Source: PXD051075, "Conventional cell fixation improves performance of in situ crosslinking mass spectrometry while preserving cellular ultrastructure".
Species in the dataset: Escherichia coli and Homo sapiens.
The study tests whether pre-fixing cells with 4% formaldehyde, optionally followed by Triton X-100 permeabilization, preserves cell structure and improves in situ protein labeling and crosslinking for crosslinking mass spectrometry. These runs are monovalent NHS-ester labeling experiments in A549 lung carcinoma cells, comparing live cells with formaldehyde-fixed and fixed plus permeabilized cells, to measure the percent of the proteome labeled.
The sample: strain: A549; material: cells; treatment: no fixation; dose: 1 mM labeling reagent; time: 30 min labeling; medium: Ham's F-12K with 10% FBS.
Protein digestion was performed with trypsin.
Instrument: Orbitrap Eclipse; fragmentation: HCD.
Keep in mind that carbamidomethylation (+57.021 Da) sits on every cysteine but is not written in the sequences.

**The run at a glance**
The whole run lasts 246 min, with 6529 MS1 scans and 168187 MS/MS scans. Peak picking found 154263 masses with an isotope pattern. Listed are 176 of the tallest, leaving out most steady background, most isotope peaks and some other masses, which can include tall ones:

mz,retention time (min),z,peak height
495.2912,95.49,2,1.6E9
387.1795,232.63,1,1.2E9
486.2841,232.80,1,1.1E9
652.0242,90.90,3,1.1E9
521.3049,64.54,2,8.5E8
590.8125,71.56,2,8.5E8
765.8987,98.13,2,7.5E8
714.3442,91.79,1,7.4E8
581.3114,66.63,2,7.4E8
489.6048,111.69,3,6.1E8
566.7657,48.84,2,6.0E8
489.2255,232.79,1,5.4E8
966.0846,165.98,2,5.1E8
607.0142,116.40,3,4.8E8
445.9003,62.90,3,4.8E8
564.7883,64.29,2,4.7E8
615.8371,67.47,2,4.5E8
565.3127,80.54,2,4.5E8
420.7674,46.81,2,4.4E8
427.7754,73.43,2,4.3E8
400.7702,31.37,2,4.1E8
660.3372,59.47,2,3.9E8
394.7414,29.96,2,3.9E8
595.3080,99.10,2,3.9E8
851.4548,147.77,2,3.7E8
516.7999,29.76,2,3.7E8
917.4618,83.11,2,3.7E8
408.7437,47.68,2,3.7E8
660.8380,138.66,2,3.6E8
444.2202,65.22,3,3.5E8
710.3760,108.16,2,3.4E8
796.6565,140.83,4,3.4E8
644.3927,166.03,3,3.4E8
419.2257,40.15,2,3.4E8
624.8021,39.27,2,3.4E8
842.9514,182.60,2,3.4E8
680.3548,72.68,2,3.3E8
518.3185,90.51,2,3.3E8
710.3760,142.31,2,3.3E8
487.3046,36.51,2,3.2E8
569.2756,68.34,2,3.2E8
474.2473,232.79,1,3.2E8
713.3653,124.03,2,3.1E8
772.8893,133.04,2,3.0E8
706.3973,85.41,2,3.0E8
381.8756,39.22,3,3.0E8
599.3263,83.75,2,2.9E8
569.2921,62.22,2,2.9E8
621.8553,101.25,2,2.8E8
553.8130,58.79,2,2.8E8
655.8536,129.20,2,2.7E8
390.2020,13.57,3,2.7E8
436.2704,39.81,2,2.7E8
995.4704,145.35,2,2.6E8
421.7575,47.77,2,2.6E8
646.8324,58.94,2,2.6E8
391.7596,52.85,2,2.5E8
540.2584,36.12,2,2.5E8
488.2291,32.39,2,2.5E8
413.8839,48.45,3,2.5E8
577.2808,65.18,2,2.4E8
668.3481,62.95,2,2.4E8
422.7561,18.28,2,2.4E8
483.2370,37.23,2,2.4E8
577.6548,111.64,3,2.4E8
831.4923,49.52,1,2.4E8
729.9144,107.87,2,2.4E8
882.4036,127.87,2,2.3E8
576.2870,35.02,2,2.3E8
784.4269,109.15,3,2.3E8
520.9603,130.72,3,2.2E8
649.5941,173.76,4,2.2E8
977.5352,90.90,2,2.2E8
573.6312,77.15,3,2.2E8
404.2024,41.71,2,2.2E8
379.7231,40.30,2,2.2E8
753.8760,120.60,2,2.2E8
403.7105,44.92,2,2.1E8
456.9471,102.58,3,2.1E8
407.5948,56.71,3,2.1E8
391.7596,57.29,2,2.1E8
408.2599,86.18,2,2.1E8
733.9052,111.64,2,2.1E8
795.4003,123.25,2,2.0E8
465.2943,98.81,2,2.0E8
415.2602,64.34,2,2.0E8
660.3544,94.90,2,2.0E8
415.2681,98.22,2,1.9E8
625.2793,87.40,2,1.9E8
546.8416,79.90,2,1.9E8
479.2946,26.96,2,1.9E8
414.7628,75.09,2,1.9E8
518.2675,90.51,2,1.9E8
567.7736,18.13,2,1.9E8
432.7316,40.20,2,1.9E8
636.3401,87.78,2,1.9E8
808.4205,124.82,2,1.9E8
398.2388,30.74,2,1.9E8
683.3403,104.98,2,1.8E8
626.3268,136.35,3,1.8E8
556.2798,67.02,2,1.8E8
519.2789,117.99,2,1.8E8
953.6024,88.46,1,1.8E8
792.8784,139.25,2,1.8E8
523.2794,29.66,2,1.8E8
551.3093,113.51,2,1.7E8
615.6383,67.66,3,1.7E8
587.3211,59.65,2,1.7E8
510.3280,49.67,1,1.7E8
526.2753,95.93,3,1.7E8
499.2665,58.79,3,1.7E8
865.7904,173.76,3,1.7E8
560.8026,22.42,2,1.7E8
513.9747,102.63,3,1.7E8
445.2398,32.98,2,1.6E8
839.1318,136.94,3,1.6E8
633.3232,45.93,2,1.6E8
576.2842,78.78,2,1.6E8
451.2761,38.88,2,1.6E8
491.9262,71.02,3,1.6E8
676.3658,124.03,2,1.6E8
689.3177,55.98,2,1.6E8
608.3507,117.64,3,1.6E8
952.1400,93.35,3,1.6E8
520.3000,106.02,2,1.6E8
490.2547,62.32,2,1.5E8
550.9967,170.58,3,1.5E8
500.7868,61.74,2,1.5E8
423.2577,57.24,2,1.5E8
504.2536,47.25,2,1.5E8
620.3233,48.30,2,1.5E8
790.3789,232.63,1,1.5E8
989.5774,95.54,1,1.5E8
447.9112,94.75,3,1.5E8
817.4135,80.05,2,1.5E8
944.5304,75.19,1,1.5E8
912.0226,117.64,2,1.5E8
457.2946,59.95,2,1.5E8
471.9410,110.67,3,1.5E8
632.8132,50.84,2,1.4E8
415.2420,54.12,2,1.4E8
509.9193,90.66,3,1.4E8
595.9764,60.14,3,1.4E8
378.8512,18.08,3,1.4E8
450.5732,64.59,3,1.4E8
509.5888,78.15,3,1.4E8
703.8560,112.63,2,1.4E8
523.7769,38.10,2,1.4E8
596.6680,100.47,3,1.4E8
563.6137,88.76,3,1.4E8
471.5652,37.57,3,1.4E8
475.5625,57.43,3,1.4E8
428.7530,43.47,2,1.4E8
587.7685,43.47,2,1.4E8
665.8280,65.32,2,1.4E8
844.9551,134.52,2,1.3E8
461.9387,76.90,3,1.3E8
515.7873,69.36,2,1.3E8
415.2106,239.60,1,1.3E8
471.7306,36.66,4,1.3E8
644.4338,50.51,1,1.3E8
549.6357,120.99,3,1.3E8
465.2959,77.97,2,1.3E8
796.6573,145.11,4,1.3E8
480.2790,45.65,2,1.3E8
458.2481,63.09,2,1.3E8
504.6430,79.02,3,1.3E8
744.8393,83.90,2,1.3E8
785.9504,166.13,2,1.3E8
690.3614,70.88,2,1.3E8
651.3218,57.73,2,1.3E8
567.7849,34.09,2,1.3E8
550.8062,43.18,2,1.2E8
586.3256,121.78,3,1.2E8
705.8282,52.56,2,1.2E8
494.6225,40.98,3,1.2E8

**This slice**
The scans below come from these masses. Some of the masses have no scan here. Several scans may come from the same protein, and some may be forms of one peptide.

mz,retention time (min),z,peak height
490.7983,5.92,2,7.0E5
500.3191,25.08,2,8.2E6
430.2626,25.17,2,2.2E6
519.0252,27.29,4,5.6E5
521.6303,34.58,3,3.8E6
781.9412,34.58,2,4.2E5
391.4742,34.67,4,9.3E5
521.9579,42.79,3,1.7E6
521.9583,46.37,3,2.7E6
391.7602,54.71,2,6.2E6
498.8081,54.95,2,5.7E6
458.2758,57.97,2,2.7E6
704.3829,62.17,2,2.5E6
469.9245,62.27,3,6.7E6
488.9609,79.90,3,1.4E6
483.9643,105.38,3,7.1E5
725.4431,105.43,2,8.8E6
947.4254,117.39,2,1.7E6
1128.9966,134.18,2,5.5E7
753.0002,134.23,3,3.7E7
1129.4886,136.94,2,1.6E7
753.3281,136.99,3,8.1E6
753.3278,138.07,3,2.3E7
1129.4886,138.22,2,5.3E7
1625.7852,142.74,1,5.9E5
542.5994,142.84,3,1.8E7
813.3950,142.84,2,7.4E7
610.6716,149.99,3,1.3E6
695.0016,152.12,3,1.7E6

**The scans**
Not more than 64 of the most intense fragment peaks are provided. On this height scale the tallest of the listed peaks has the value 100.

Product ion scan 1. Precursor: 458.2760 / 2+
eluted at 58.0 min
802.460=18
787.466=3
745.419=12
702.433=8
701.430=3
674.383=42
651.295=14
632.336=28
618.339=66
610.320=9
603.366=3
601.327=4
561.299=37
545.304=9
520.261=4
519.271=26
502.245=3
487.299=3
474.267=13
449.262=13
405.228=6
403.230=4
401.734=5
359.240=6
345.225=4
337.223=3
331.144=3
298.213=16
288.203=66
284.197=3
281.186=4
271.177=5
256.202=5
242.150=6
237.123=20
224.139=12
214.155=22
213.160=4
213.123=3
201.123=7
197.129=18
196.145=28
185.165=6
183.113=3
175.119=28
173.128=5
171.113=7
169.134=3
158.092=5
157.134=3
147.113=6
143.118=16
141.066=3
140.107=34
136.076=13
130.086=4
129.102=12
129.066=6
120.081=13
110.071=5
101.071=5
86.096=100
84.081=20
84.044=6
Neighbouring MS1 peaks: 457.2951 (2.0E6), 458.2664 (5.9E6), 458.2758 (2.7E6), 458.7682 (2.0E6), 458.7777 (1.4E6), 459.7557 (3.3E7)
Identified fragments: y1 175.12, y2 288.20, y3 359.24, y4 519.27, y5 618.34, y6 802.46, y6²⁺ 401.73, b2 298.21, y1-NH3 158.09, y2-NH3 271.18, y4-NH3 502.25, b2-NH3 281.19, K[+56.0262]V-CO internal 256.20, K[+56.0262]V internal 284.20, VCA internal 331.14, Imm-L/I 86.10
Peptide: LK[+56.0262]VCALR (strong)

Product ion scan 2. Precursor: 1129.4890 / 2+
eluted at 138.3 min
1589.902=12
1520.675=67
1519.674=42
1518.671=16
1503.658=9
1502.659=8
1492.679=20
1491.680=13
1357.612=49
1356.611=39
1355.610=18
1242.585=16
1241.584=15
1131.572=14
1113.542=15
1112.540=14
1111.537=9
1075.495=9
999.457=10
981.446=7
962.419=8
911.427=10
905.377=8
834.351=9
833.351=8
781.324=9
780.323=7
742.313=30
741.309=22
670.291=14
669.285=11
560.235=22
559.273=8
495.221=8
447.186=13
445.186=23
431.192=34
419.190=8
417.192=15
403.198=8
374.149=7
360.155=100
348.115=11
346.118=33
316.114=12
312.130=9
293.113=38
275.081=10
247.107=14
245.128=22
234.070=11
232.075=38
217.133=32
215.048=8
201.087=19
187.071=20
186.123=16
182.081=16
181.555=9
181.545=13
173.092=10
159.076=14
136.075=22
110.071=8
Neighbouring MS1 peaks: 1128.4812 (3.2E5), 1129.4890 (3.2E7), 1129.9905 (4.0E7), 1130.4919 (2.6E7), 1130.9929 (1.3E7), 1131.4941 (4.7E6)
Identified fragments: y1 182.08, b2 232.08, b3 346.12, b4 445.19, b13 1518.67, y2-H2O 293.11, b6-NH3 670.29, b12-H2O²⁺ 669.29, a4 417.19, SSH internal 312.13, CNV internal 374.15, HLED internal 495.22, Imm-H 110.07, Imm-Y 136.08
Peptide: ACNVLQ[+0.9840]SSHLEDYPFNAEY (moderate); alternatively ACNVLQSSHLEDYPFN[+0.9840]AEY (very weak)
The site of the modification is ambiguous.

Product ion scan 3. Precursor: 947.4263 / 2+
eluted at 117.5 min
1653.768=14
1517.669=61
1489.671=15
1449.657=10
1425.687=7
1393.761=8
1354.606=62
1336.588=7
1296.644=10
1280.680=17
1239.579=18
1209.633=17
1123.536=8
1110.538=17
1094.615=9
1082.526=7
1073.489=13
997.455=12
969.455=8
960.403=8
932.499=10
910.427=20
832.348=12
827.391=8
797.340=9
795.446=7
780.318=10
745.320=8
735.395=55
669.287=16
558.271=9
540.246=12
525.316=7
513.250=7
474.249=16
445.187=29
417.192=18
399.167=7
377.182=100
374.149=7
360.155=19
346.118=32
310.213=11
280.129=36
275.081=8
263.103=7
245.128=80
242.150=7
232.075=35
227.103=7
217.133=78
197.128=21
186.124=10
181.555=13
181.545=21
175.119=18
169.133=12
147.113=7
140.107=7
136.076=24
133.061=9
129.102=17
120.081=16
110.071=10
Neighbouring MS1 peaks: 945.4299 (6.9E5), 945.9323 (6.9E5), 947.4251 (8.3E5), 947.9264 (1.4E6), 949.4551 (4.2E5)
Identified fragments: y1 133.06, y2 280.13, y3 377.18, y4 540.25, y11 1336.59, y12 1449.66, b2 232.08, b3 346.12, b4 445.19, b5 558.27, b9 997.46, b10 1110.54, b11 1239.58, b12 1354.61, b13 1517.67, y2-NH3 263.10, y3-NH3 360.16, b12-NH3²⁺ 669.29, a4 417.19, a9 969.46, a13 1489.67, PF-CO internal 217.13, LQ internal 242.15, PF internal 245.13, CN internal 275.08, CNV internal 374.15, Imm-H 110.07, Imm-F 120.08, Imm-Y 136.08
Peptide: ACNVLQSSHLEDYPFN (very strong)

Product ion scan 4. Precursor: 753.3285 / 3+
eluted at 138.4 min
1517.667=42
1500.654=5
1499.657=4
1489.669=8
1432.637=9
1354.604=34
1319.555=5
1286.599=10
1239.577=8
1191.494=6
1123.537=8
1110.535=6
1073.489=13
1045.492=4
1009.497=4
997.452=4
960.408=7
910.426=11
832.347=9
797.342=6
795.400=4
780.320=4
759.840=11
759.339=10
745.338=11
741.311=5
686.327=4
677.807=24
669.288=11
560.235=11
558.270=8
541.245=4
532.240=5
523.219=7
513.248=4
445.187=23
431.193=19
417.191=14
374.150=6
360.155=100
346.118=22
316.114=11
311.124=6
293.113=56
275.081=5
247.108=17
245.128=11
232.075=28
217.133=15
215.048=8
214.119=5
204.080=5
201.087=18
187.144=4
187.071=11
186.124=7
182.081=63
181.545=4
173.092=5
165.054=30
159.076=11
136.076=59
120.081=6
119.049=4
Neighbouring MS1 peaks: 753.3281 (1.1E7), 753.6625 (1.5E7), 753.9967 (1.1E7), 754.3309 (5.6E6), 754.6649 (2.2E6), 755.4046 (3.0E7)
Against scan 3, this peptide measures about 364.13 Da heavier. Recurring here: that scan's b3, b4, b5, b9, b10, b11, b12 and b13. Moved by the same mass: scan 3's y3 to 741.31 (y6 here).
Identified fragments: y1 182.08, y2 311.12, y6 741.31, b2 232.08, b3 346.12, b4 445.19, b5 558.27, b6 686.33, b9 997.45, b10 1110.54, b11 1239.58, b12 1354.60, b12²⁺ 677.81, b13 1517.67, b13²⁺ 759.34, y2-H2O 293.11, b5-NH3 541.25, b12-NH3²⁺ 669.29, b13-H2O 1499.66, b13-NH3 1500.65, a2 204.08, a4 417.19, a13 1489.67, N[+0.9840]A-CO internal 159.08, AE-CO internal 173.09, NV-CO internal 186.12, N[+0.9840]A internal 187.07, AE internal 201.09, NV internal 214.12, PF-CO internal 217.13, PF internal 245.13, CN internal 275.08, N[+0.9840]AE internal 316.11, PFN[+0.9840] internal 360.16, CNV internal 374.15, PFN[+0.9840]A internal 431.19, DYPF internal 523.22, PFN[+0.9840]AE internal 560.24, Imm-F 120.08, Imm-Y 136.08, b13²⁺ M+1 759.84
Peptide: ACNVLQSSHLEDYPFN[+0.9840]AEY (strong)

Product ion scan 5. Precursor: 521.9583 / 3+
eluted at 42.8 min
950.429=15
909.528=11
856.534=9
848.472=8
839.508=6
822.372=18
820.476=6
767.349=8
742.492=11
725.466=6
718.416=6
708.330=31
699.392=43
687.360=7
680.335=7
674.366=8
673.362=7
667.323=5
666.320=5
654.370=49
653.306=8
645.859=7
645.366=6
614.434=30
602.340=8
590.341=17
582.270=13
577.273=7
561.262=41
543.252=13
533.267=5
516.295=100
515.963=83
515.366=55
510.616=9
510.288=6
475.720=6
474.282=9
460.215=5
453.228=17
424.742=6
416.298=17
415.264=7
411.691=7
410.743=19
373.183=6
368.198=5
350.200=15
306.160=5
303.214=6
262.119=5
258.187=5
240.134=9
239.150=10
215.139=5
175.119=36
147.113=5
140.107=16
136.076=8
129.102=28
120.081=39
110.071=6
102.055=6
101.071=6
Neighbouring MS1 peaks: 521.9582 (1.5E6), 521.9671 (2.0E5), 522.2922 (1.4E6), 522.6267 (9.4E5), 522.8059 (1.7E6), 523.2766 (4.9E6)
Identified fragments: y1 175.12, y2 303.21, y3 416.30, y4 515.37, y4²⁺ 258.19, y5 614.43, y6 742.49, y7 856.53, b3 373.18, b4 460.22, b5 561.26, b6 708.33, b7 822.37, b7²⁺ 411.69, b8 950.43, b8²⁺ 475.72, y6-NH3 725.47, y7-NH3 839.51, b5-H2O 543.25, a5 533.27, a6 680.34, FN internal 262.12, Imm-Q 101.07, Imm-F 120.08
Peptide: RTN[+0.9840]STFNQVVLKR (strong)

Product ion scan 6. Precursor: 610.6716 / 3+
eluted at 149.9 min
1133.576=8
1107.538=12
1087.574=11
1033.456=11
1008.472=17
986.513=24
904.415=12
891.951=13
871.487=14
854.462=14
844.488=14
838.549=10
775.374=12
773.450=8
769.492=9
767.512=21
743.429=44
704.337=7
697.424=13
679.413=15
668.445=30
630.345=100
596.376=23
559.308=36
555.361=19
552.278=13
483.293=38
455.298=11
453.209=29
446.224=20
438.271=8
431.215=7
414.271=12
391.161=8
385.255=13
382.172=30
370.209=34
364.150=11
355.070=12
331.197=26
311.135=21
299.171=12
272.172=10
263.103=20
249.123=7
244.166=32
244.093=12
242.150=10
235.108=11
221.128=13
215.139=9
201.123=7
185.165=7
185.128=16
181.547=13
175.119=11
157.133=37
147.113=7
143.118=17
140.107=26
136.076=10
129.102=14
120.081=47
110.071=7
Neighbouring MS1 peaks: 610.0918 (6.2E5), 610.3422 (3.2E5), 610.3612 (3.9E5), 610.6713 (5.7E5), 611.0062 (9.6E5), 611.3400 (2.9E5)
Identified fragments: y1 147.11, y2 244.17, y3 331.20, y4 446.22, y5 559.31, y6 630.35, y7 743.43, y8 871.49, y9 986.51, y10 1133.58, b4 370.21, b5 483.29, b5²⁺ 242.15, b6 596.38, b7 697.42, b8 844.49, b10 1087.57, y1-H2O 129.10, y8-NH3 854.46, b7-H2O 679.41, a5 455.30, LA-CO internal 157.13, LA internal 185.13, LT internal 215.14, TF-CO internal 221.13, FD-CO internal 235.11, DQ internal 244.09, TF internal 249.12, FD internal 263.10, GGK[+56.0262] internal 299.17, TFD internal 364.15, FDQ internal 391.16, Imm-F 120.08
Peptide: AGGK[+56.0262]ILTFDQLALDSPK (moderate)

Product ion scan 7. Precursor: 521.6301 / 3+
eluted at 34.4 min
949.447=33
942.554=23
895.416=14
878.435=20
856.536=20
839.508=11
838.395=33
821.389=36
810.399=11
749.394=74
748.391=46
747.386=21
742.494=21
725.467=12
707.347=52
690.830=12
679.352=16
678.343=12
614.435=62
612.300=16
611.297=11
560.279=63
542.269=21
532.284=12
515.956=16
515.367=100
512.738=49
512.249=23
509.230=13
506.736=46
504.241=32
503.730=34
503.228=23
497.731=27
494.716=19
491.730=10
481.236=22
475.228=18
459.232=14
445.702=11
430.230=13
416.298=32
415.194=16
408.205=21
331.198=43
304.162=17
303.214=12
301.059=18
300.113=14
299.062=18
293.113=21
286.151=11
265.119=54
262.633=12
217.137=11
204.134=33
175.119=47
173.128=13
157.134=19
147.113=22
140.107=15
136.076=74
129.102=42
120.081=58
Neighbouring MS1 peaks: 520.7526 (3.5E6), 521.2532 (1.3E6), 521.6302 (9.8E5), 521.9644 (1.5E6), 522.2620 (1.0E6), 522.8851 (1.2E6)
Compared with scan 5, the neutral mass is about 0.98 Da lighter. Recurring here: that scan's y1, y2, y3, y4, y5, y6 and y7. Moved by the same mass: that scan's b4 to 459.23, b5 to 560.28, b6 to 707.35, b7 to 821.39, b8 to 949.45.
Identified fragments: y1 175.12, y2 303.21, y3 416.30, y4 515.37, y5 614.44, y6 742.49, y7 856.54, b4 459.23, b5 560.28, b6 707.35, b7 821.39, b8 949.45, b8²⁺ 475.23, y6-NH3 725.47, y7-NH3 839.51, b5-H2O 542.27, a5 532.28, a6 679.35, parent-NH3³⁺ 515.96, Imm-F 120.08
Peptide: RTNSTFNQVVLKR (very strong)

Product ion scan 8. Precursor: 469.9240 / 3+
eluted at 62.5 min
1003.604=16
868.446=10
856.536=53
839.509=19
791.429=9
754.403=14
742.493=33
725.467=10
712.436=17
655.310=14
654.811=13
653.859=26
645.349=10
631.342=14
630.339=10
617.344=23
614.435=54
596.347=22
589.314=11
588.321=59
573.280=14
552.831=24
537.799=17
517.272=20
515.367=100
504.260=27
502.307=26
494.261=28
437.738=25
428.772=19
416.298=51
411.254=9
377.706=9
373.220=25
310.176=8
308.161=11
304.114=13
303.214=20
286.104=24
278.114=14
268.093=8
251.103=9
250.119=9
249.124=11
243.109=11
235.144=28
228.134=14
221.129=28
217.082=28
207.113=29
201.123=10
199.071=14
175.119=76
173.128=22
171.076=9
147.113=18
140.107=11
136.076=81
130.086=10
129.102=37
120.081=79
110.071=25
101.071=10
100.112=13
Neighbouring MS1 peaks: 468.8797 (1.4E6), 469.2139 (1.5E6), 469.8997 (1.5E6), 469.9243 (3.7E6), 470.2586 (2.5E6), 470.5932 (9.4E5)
Compared with scan 5, the neutral mass is about 156.10 Da lighter. Recurring here: scan 5's y1, y2, y3, y4, y5, y6 and y7. Shifted by that mass: that scan's b3 to 217.08 (b2 here), b4 to 304.11 (b3 here).
Identified fragments: y1 175.12, y2 303.21, y3 416.30, y4 515.37, y5 614.44, y6 742.49, y7 856.54, y7²⁺ 428.77, y8 1003.60, y8²⁺ 502.31, y9²⁺ 552.83, y10²⁺ 596.35, y11²⁺ 653.86, b2 217.08, b3 304.11, y6-NH3 725.47, y7-NH3 839.51, y11-NH3²⁺ 645.35, b2-H2O 199.07, b3-H2O 286.10, TF-CO internal 221.13, QV internal 228.13, NQ internal 243.11, TF internal 249.12, Imm-Q 101.07, Imm-F 120.08
Peptide: TN[+0.9840]STFNQVVLKR (very strong)

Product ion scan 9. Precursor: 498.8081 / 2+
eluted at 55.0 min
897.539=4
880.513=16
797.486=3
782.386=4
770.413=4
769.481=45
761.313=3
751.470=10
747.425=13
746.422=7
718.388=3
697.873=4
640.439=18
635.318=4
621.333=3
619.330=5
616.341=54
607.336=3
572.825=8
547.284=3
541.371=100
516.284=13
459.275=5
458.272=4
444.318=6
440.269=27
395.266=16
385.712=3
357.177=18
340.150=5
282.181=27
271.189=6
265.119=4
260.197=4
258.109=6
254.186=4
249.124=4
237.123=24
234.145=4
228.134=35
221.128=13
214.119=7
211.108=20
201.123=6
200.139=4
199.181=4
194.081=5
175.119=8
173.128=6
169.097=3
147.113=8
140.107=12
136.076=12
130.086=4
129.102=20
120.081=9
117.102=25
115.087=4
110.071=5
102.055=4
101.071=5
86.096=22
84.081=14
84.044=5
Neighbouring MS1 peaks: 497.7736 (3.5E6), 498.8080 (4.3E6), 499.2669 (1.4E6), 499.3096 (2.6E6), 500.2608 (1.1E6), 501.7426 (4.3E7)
Identified fragments: y1 147.11, y2 260.20, y3 444.32, y4 541.37, y4²⁺ 271.19, y5 640.44, y6 769.48, y7 897.54, b2 228.13, b3 357.18, y1-H2O 129.10, y1-NH3 130.09, y6-H2O 751.47, y7-NH3 880.51, y7-H2O²⁺ 440.27, b2-NH3 211.11, b3-NH3 340.15, a2 200.14, PK[+56.0262]-CO internal 254.19, QE internal 258.11, PK[+56.0262] internal 282.18, PK[+56.0262]L internal 395.27, Imm-E-H2O 84.04, Imm-K-NH3 84.08, Imm-L/I 86.10, Imm-Q 101.07, Imm-E 102.06
Peptide: VQEVPK[+56.0262]LK (strong)

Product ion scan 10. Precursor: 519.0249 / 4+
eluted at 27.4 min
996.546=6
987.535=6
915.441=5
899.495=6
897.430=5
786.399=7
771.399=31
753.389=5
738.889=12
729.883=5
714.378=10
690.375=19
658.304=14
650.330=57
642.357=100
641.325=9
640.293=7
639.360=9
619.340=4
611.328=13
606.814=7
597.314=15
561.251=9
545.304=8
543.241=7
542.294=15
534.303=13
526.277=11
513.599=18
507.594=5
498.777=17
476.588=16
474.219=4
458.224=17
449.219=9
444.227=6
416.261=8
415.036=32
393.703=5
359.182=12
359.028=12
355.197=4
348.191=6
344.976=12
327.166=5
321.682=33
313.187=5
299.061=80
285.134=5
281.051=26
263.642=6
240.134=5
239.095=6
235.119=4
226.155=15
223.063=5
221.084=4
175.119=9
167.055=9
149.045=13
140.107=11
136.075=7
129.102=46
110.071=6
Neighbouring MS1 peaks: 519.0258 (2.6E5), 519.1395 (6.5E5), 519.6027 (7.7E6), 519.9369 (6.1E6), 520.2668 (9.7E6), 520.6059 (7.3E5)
Identified fragments: y1 175.12, y4 534.30, y8 987.54, y10²⁺ 611.33, y13²⁺ 738.89, b2 285.13, b4 526.28, b4²⁺ 263.64, b5 597.31, y13-H2O²⁺ 729.88, Imm-H 110.07, Imm-Y 136.08
Peptide: HFGK[+56.0262]APGTPHSHTKPYVR (weak)

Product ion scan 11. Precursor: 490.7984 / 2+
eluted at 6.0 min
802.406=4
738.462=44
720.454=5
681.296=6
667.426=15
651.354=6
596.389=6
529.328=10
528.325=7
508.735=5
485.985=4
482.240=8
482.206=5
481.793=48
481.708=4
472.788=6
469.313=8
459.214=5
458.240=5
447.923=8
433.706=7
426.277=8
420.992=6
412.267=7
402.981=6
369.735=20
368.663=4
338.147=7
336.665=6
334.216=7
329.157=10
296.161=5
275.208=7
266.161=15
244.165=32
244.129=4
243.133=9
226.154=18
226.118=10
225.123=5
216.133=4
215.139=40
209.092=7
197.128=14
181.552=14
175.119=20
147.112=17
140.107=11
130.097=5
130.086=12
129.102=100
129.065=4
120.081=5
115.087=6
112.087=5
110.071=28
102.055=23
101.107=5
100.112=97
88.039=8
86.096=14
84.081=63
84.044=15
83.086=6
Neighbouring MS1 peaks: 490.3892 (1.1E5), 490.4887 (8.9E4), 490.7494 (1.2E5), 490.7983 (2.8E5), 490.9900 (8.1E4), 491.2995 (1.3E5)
Identified fragments: y1 147.11, y2 275.21, y3 412.27, y4 596.39, y5 667.43, y5²⁺ 334.22, y6 738.46, y6²⁺ 369.74, y7²⁺ 426.28, b2 243.13, y1-H2O 129.10, y1-NH3 130.09, b2-H2O 225.12, b3-H2O 296.16, a1 102.06, a2 215.14, parent-H2O²⁺ 481.79, Imm-E-H2O 84.04, Imm-K-NH3 84.08, Imm-L/I 86.10, Imm-K 101.11, Imm-H 110.07
Peptide: EIAAK[+56.0262]HKK (strong)

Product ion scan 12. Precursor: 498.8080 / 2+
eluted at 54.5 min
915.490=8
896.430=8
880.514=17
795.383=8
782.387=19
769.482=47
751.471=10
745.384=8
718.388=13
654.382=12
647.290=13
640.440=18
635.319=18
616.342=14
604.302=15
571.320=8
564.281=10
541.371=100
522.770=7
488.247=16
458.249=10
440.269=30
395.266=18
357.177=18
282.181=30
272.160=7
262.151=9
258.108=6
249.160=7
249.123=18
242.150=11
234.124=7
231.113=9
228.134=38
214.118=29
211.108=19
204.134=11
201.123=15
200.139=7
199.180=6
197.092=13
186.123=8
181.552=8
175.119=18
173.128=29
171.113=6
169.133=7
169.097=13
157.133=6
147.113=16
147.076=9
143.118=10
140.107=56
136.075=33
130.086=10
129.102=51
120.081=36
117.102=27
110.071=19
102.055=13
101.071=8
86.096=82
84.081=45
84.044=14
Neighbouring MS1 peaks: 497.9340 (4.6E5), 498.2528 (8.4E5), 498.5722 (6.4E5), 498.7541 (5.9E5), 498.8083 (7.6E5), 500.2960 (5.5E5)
The same precursor as scan 9. The peaks in common include scan 9's b2, b3, y1, y4, y5 and y6.
Identified fragments: y1 147.11, y4 541.37, y5 640.44, y6 769.48, b2 228.13, b3 357.18, y1-H2O 129.10, y1-NH3 130.09, y6-H2O 751.47, y7-NH3 880.51, y7-H2O²⁺ 440.27, b2-NH3 211.11, a2 200.14, PK[+56.0262]L internal 395.27, Imm-E-H2O 84.04, Imm-K-NH3 84.08, Imm-L/I 86.10, Imm-Q 101.07, Imm-E 102.06
Peptide: VQEVPK[+56.0262]LK (strong)

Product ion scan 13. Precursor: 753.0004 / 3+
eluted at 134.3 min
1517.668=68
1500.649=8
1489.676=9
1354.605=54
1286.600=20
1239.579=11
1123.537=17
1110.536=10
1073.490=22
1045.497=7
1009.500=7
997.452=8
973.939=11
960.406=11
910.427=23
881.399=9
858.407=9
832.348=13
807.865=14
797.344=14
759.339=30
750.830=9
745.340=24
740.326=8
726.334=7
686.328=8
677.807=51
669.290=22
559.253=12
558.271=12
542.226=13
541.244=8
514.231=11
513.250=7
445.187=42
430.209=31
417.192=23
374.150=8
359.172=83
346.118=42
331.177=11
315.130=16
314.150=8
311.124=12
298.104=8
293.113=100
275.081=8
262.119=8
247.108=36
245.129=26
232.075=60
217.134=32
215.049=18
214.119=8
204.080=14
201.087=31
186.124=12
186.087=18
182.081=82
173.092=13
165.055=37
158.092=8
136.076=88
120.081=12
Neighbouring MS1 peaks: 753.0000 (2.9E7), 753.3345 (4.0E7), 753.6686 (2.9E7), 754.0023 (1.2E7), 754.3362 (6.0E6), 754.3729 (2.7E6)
Compared with scan 4, the neutral mass is about 0.98 Da lighter. The peaks in common include that scan's b10, b11, b12, b12²⁺, b13, b13²⁺, y1 and y2. Moved by the same mass: scan 4's y6 to 740.33.
Identified fragments: y1 182.08, y2 311.12, y6 740.33, b2 232.08, b3 346.12, b4 445.19, b5 558.27, b6 686.33, b9 997.45, b10 1110.54, b11 1239.58, b12 1354.61, b12²⁺ 677.81, b13 1517.67, b13²⁺ 759.34, b14²⁺ 807.87, b15²⁺ 881.40, b17²⁺ 973.94, y2-H2O 293.11, b5-NH3 541.24, b13-NH3 1500.65, b13-NH3²⁺ 750.83, a2 204.08, a4 417.19, a13 1489.68, NA-CO internal 158.09, AE-CO internal 173.09, NA internal 186.09, NV-CO internal 186.12, AE internal 201.09, NV internal 214.12, PF-CO internal 217.13, PF internal 245.13, FN internal 262.12, CN internal 275.08, NAE internal 315.13, PFN internal 359.17, CNV internal 374.15, PFNA internal 430.21, PFNAE internal 559.25, Imm-F 120.08, Imm-Y 136.08
Peptide: ACNVLQSSHLEDYPFNAEY (very strong)

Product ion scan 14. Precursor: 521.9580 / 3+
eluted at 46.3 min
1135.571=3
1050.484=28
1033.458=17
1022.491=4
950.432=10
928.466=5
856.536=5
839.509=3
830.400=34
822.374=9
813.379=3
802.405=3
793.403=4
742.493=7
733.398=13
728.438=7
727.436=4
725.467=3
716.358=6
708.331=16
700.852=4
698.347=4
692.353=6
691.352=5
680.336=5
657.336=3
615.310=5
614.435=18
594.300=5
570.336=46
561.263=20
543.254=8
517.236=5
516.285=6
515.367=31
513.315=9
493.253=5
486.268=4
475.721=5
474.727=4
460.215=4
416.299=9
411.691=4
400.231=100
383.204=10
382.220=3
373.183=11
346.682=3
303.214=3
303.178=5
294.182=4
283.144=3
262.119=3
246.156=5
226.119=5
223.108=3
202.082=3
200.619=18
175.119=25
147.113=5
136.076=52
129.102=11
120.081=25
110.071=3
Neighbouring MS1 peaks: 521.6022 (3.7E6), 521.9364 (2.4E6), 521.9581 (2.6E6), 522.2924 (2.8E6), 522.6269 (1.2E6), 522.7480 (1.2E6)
Same precursor as scan 5, but 4 min later. Shared peaks include scan 5's b8²⁺, y1, y2, y3, y4, y5, y6 and y7.
Identified fragments: y1 175.12, y2 303.21, y3 416.30, y4 515.37, y5 614.44, y6 742.49, y7 856.54, b3 373.18, b4 460.22, b5 561.26, b6 708.33, b7 822.37, b7²⁺ 411.69, b8 950.43, b8²⁺ 475.72, y6-NH3 725.47, y7-NH3 839.51, b5-H2O 543.25, a6 680.34, parent-NH3³⁺ 516.29, Imm-F 120.08
Peptide: RTN[+0.9840]STFNQVVLKR (strong)

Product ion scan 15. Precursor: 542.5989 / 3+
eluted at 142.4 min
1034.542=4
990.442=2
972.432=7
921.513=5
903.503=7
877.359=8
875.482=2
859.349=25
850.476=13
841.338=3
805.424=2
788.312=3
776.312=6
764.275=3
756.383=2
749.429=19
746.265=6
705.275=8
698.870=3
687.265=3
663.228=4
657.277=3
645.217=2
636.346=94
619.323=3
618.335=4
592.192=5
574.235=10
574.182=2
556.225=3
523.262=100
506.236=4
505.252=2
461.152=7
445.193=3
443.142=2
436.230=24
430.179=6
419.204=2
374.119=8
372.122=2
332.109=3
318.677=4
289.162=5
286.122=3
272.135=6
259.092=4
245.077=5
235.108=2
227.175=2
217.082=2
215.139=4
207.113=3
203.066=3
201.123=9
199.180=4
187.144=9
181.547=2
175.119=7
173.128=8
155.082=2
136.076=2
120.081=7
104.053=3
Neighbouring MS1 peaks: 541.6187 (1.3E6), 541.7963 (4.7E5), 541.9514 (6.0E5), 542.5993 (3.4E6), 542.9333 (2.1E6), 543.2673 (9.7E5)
Identified fragments: y1 175.12, y2 289.16, y3 436.23, y4 523.26, y5 636.35, y5²⁺ 318.68, y6 749.43, y7 850.48, y8 921.51, b2 201.12, b4 445.19, b5 574.24, b6 705.28, b7 776.31, b8 877.36, b9 990.44, y2-NH3 272.14, y3-NH3 419.20, y4-H2O 505.25, y4-NH3 506.24, y5-H2O 618.34, y5-NH3 619.32, y8-H2O 903.50, y9-H2O 1034.54, b5-H2O 556.23, b6-H2O 687.27, b8-H2O 859.35, b9-H2O 972.43, a2 173.13, TI-CO internal 187.14, IL-CO internal 199.18, SD internal 203.07, SF-CO internal 207.11, TI internal 215.14, DE-CO internal 217.08, IL internal 227.18, SF internal 235.11, DE internal 245.08, EE internal 259.09, SDE internal 332.11, DEE internal 374.12, SDEE internal 461.15, Imm-M 104.05, Imm-F 120.08
Peptide: LSDEEMATILSFNR (very strong)

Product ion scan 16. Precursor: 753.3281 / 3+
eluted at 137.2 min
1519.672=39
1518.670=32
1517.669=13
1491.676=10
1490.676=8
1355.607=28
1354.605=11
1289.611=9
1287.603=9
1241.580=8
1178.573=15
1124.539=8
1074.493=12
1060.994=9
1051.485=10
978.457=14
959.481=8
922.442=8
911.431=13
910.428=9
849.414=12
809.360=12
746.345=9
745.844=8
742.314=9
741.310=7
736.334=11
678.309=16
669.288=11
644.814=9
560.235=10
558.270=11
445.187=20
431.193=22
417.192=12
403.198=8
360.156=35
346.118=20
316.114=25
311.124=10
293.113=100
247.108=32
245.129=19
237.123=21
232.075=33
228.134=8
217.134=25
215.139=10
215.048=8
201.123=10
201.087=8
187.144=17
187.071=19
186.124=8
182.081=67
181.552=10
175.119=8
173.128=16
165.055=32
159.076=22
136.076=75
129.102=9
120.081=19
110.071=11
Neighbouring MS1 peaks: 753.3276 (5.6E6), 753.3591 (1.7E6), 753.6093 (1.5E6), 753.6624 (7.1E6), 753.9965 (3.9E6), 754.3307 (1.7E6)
The same precursor as scan 4. Shared peaks include that scan's b3, b4, b5, b12, b13, y1, y2 and y6.
Identified fragments: y1 182.08, y2 311.12, y6 741.31, b2 232.08, b3 346.12, b4 445.19, b5 558.27, b12 1354.61, b13 1517.67, y2-H2O 293.11, b12-NH3²⁺ 669.29, a4 417.19, N[+0.9840]AE internal 316.11, PFN[+0.9840] internal 360.16, PFN[+0.9840]A internal 431.19, PFN[+0.9840]AE internal 560.24, Imm-H 110.07, Imm-F 120.08, Imm-Y 136.08
Peptide: ACNVLQSSHLEDYPFN[+0.9840]AEY (strong)

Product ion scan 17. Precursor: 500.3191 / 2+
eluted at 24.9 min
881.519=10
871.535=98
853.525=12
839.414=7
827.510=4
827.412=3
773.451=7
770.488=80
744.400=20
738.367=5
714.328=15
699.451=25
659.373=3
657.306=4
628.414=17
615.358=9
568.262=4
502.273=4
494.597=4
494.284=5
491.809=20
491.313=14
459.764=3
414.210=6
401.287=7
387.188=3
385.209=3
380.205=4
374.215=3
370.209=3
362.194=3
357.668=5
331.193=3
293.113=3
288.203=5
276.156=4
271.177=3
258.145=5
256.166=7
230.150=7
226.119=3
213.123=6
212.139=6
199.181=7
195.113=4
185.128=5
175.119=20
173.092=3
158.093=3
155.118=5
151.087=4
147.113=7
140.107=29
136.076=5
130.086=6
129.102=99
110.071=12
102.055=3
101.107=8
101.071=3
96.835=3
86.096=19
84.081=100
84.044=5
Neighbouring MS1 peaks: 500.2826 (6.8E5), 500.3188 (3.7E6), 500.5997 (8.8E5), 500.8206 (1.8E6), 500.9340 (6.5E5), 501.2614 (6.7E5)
Identified fragments: y1 175.12, y2 288.20, y3 401.29, y5 628.41, y6 699.45, y7 770.49, y8 871.54, b2 230.15, y1-NH3 158.09, y2-NH3 271.18, y8-H2O 853.53, b2-H2O 212.14, b2-NH3 213.12, a1 101.11, parent-H2O²⁺ 491.31, parent-NH3²⁺ 491.81, TA internal 173.09, AAQV internal 370.21, Imm-Q-NH3 84.04, Imm-K-NH3 84.08, Imm-L/I 86.10, Imm-Q 101.07
Peptide: KTAAQVLIR (very strong)

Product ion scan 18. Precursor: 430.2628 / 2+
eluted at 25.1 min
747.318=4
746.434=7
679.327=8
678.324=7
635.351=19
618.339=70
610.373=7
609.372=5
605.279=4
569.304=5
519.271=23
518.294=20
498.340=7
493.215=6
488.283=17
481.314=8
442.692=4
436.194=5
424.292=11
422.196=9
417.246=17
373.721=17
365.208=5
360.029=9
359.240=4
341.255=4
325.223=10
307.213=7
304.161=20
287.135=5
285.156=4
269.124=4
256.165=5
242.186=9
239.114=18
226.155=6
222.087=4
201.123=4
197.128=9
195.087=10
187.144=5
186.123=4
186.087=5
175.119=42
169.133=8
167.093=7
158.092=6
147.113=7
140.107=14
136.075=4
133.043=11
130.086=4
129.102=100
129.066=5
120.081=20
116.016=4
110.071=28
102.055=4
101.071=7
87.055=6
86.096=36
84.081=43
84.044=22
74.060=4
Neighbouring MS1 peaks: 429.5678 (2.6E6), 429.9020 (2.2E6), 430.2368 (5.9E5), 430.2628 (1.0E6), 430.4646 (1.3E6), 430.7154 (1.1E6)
Relative to scan 1, the neutral mass is about 56.03 Da lighter. Recurring here: scan 1's y1, y3, y4 and y5. Shifted by that mass, divided by the ion's charge: that scan's b2 to 242.19, y6 to 746.43, y6²⁺ to 373.72.
Identified fragments: y1 175.12, y3 359.24, y4 519.27, y5 618.34, y6 746.43, y6²⁺ 373.72, b2 242.19, b3 341.26, y1-NH3 158.09, y6-NH3²⁺ 365.21, Imm-K-NH3 84.08, Imm-L/I 86.10, Imm-C(cam) 133.04
Peptide: LKVCALR (strong)
Probable second peptide in the scan: KPVVGQCTIER/3 at m/z 429.57, with b2 226.16, y2 304.16, b3 325.22, y3 417.25, b4 424.29, b5 481.31, y4 518.29, b6 609.37, y5 678.32

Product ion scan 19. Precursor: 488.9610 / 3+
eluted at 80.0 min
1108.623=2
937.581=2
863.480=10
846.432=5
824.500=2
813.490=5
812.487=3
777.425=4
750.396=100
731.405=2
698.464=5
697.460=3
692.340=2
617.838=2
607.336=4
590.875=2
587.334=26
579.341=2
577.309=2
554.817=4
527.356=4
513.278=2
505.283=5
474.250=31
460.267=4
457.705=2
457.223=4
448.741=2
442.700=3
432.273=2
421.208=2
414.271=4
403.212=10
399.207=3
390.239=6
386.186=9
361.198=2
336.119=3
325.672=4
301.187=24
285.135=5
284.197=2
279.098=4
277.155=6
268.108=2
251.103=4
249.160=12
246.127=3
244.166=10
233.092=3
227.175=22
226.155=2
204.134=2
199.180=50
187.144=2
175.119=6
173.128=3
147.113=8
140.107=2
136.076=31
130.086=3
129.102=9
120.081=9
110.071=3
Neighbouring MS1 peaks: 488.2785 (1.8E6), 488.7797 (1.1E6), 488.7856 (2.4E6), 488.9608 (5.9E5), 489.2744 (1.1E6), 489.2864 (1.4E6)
Identified fragments: y1 147.11, y2 244.17, y10²⁺ 590.88, b2 285.14, b6²⁺ 399.21, b7²⁺ 448.74, b8²⁺ 505.28, b9 1108.62, b9²⁺ 554.82, y1-H2O 129.10, y1-NH3 130.09, y2-H2O 226.16, Imm-H 110.07, Imm-F 120.08
Peptide: FHIQRN[+0.9840]VIVIPK (moderate); alternatively FHIQ[+0.9840]RNVIVIPK (very weak)
The site of the modification is ambiguous.

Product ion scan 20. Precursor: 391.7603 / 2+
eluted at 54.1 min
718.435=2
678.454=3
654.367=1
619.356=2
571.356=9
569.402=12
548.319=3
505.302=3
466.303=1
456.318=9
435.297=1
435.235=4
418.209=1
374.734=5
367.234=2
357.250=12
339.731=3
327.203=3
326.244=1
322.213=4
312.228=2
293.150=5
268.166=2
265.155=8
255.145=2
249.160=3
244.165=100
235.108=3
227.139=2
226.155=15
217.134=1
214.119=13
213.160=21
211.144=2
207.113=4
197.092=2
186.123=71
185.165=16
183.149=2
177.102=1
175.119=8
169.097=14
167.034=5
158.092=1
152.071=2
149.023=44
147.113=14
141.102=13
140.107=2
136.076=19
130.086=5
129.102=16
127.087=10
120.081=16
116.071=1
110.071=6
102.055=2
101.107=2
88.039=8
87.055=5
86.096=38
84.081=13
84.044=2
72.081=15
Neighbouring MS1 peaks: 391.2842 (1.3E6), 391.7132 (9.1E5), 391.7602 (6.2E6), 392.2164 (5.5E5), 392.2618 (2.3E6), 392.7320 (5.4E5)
Identified fragments: y1 147.11, y2 244.17, y3 357.25, y4 456.32, y5 569.40, b2 214.12, b3 327.20, y1-H2O 129.10, y1-NH3 130.09, y2-H2O 226.16, y2-NH3 227.14, b2-NH3 197.09, a1 87.06, a2 186.12, IP-CO internal 183.15, VI-CO internal 185.17, IP internal 211.14, VI internal 213.16, VIV internal 312.23, IVI internal 326.24, Imm-V 72.08, Imm-K-NH3 84.08, Imm-L/I 86.10, Imm-K 101.11
Peptide: NVIVIPK (very strong)

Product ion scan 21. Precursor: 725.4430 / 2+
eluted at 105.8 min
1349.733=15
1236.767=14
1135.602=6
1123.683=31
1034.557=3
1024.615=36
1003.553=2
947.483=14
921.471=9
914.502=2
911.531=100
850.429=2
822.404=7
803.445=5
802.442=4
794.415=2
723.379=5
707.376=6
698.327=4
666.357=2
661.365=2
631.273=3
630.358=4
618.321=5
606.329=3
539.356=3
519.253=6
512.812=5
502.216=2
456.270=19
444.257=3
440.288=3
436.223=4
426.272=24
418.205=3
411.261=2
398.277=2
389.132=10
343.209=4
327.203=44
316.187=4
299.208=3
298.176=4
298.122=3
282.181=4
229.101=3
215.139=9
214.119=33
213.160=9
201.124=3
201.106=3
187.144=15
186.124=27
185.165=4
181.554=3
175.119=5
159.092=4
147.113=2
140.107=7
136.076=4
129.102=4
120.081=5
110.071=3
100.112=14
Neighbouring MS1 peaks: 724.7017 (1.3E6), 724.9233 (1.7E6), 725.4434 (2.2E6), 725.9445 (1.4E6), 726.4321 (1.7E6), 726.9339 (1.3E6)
Compared with scan 20, the neutral mass is about 667.37 Da heavier. Shared peaks include that scan's b2 and b3. Moved by the same mass: scan 20's y2 to 911.53 (y8 here), y3 to 1024.62 (y9 here), y4 to 1123.68 (y10 here), y5 to 1236.77 (y11 here).
Identified fragments: y1 175.12, y3 343.21, y4 444.26, y6 630.36, y8 911.53, y8²⁺ 456.27, y9 1024.62, y9²⁺ 512.81, y10 1123.68, y11 1236.77, b2 214.12, b3 327.20, b4 426.27, b5 539.36, a2 186.12, a3 299.21, a4 398.28, VI-CO internal 185.17, VT internal 201.12, VI internal 213.16, PK[+56.0262] internal 282.18, VTP internal 298.18
Peptide: NVIVIPK[+56.0262]SVTPAR (strong)

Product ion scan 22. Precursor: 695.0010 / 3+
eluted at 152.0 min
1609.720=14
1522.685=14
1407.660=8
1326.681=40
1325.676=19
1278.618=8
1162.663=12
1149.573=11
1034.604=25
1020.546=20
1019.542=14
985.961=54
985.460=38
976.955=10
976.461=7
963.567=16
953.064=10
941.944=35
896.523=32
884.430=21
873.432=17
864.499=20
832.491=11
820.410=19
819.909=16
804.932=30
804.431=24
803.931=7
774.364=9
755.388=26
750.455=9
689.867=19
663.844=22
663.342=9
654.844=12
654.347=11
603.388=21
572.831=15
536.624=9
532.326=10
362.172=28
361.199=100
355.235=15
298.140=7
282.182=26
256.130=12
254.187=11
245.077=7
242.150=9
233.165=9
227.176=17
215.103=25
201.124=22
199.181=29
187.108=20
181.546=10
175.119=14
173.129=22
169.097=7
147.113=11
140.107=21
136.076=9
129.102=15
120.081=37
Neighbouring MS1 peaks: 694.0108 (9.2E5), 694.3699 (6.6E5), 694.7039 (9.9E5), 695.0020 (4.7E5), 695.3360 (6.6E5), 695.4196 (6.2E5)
Identified fragments: y1 175.12, y2 361.20, y10²⁺ 654.35, y11²⁺ 689.87, y12²⁺ 755.39, y13²⁺ 819.91, y14²⁺ 884.43, y15²⁺ 941.94, y16²⁺ 985.46, b2 201.12, y16-H2O²⁺ 976.46, y16-NH3²⁺ 976.96, b3-H2O 298.14, a2 173.13, Imm-F 120.08, y10²⁺ M+1 654.84, y13²⁺ M+1 820.41, y16²⁺ M+1 985.96
Peptide: LSDEEMATILSFNRN[+0.9840]WR (strong)

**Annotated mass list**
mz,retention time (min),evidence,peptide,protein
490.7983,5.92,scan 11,EIAAK[+56.0262]HKK,AKR1B10 (or a close relative)
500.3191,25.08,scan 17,KTAAQVLIR,AKR1B10
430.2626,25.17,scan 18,LKVCALR,RPL18
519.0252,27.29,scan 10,HFGK[+56.0262]APGTPHSHTKPYVR (only a guess),"RPL18, if the peptide is right"
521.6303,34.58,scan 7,RTNSTFNQVVLKR,RPL18
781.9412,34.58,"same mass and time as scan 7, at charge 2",RTNSTFNQVVLKR,RPL18
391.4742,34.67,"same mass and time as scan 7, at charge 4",RTNSTFNQVVLKR,RPL18
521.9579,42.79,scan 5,RTN[+0.9840]STFNQVVLKR,RPL18
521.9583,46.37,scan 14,RTN[+0.9840]STFNQVVLKR,RPL18
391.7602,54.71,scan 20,NVIVIPK,AKR1B10
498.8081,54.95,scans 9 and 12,VQEVPK[+56.0262]LK,RPL18
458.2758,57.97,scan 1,LK[+56.0262]VCALR,RPL18
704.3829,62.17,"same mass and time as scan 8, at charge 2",TN[+0.9840]STFNQVVLKR,RPL18
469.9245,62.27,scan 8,TN[+0.9840]STFNQVVLKR,RPL18
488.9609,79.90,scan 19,FHIQRN[+0.9840]VIVIPK (site uncertain),AKR1B10
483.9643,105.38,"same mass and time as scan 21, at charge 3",NVIVIPK[+56.0262]SVTPAR,AKR1B10
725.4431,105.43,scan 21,NVIVIPK[+56.0262]SVTPAR,AKR1B10
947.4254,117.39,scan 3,ACNVLQSSHLEDYPFN,AKR1B10
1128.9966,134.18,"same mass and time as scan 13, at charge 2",ACNVLQSSHLEDYPFNAEY,AKR1B10
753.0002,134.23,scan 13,ACNVLQSSHLEDYPFNAEY,AKR1B10
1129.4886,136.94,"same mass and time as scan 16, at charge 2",ACNVLQSSHLEDYPFN[+0.9840]AEY,AKR1B10
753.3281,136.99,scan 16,ACNVLQSSHLEDYPFN[+0.9840]AEY,AKR1B10
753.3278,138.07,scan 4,ACNVLQSSHLEDYPFN[+0.9840]AEY,AKR1B10
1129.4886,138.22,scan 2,ACNVLQ[+0.9840]SSHLEDYPFNAEY (site uncertain),AKR1B10
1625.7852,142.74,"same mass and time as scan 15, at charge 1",LSDEEMATILSFNR,AKR1B10 (or a close relative)
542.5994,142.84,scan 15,LSDEEMATILSFNR,AKR1B10 (or a close relative)
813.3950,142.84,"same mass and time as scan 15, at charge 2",LSDEEMATILSFNR,AKR1B10 (or a close relative)
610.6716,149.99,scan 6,AGGK[+56.0262]ILTFDQLALDSPK (uncertain),"RPL18, if the peptide is right"
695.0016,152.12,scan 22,LSDEEMATILSFNRN[+0.9840]WR,AKR1B10 (or a close relative)

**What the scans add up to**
- Scans 1, 5, 7, 8, 9, 12, 14 and 18: 4 peptides of Large ribosomal subunit protein eL18 (RPL18, Q07020). These scans cover residues 38-50 and 92-104 of its 188 residues. Scans 6 and 10 may belong here too.
- Scans 2, 3, 4, 11, 13, 15, 16, 17, 19, 20, 21 and 22: 9 peptides of Aldo-keto reductase family 1 member B10 (AKR1B10, O60218). These scans cover residues 236-269 and 281-316 of its 316 residues. 3 of the peptides could also come from a close relative.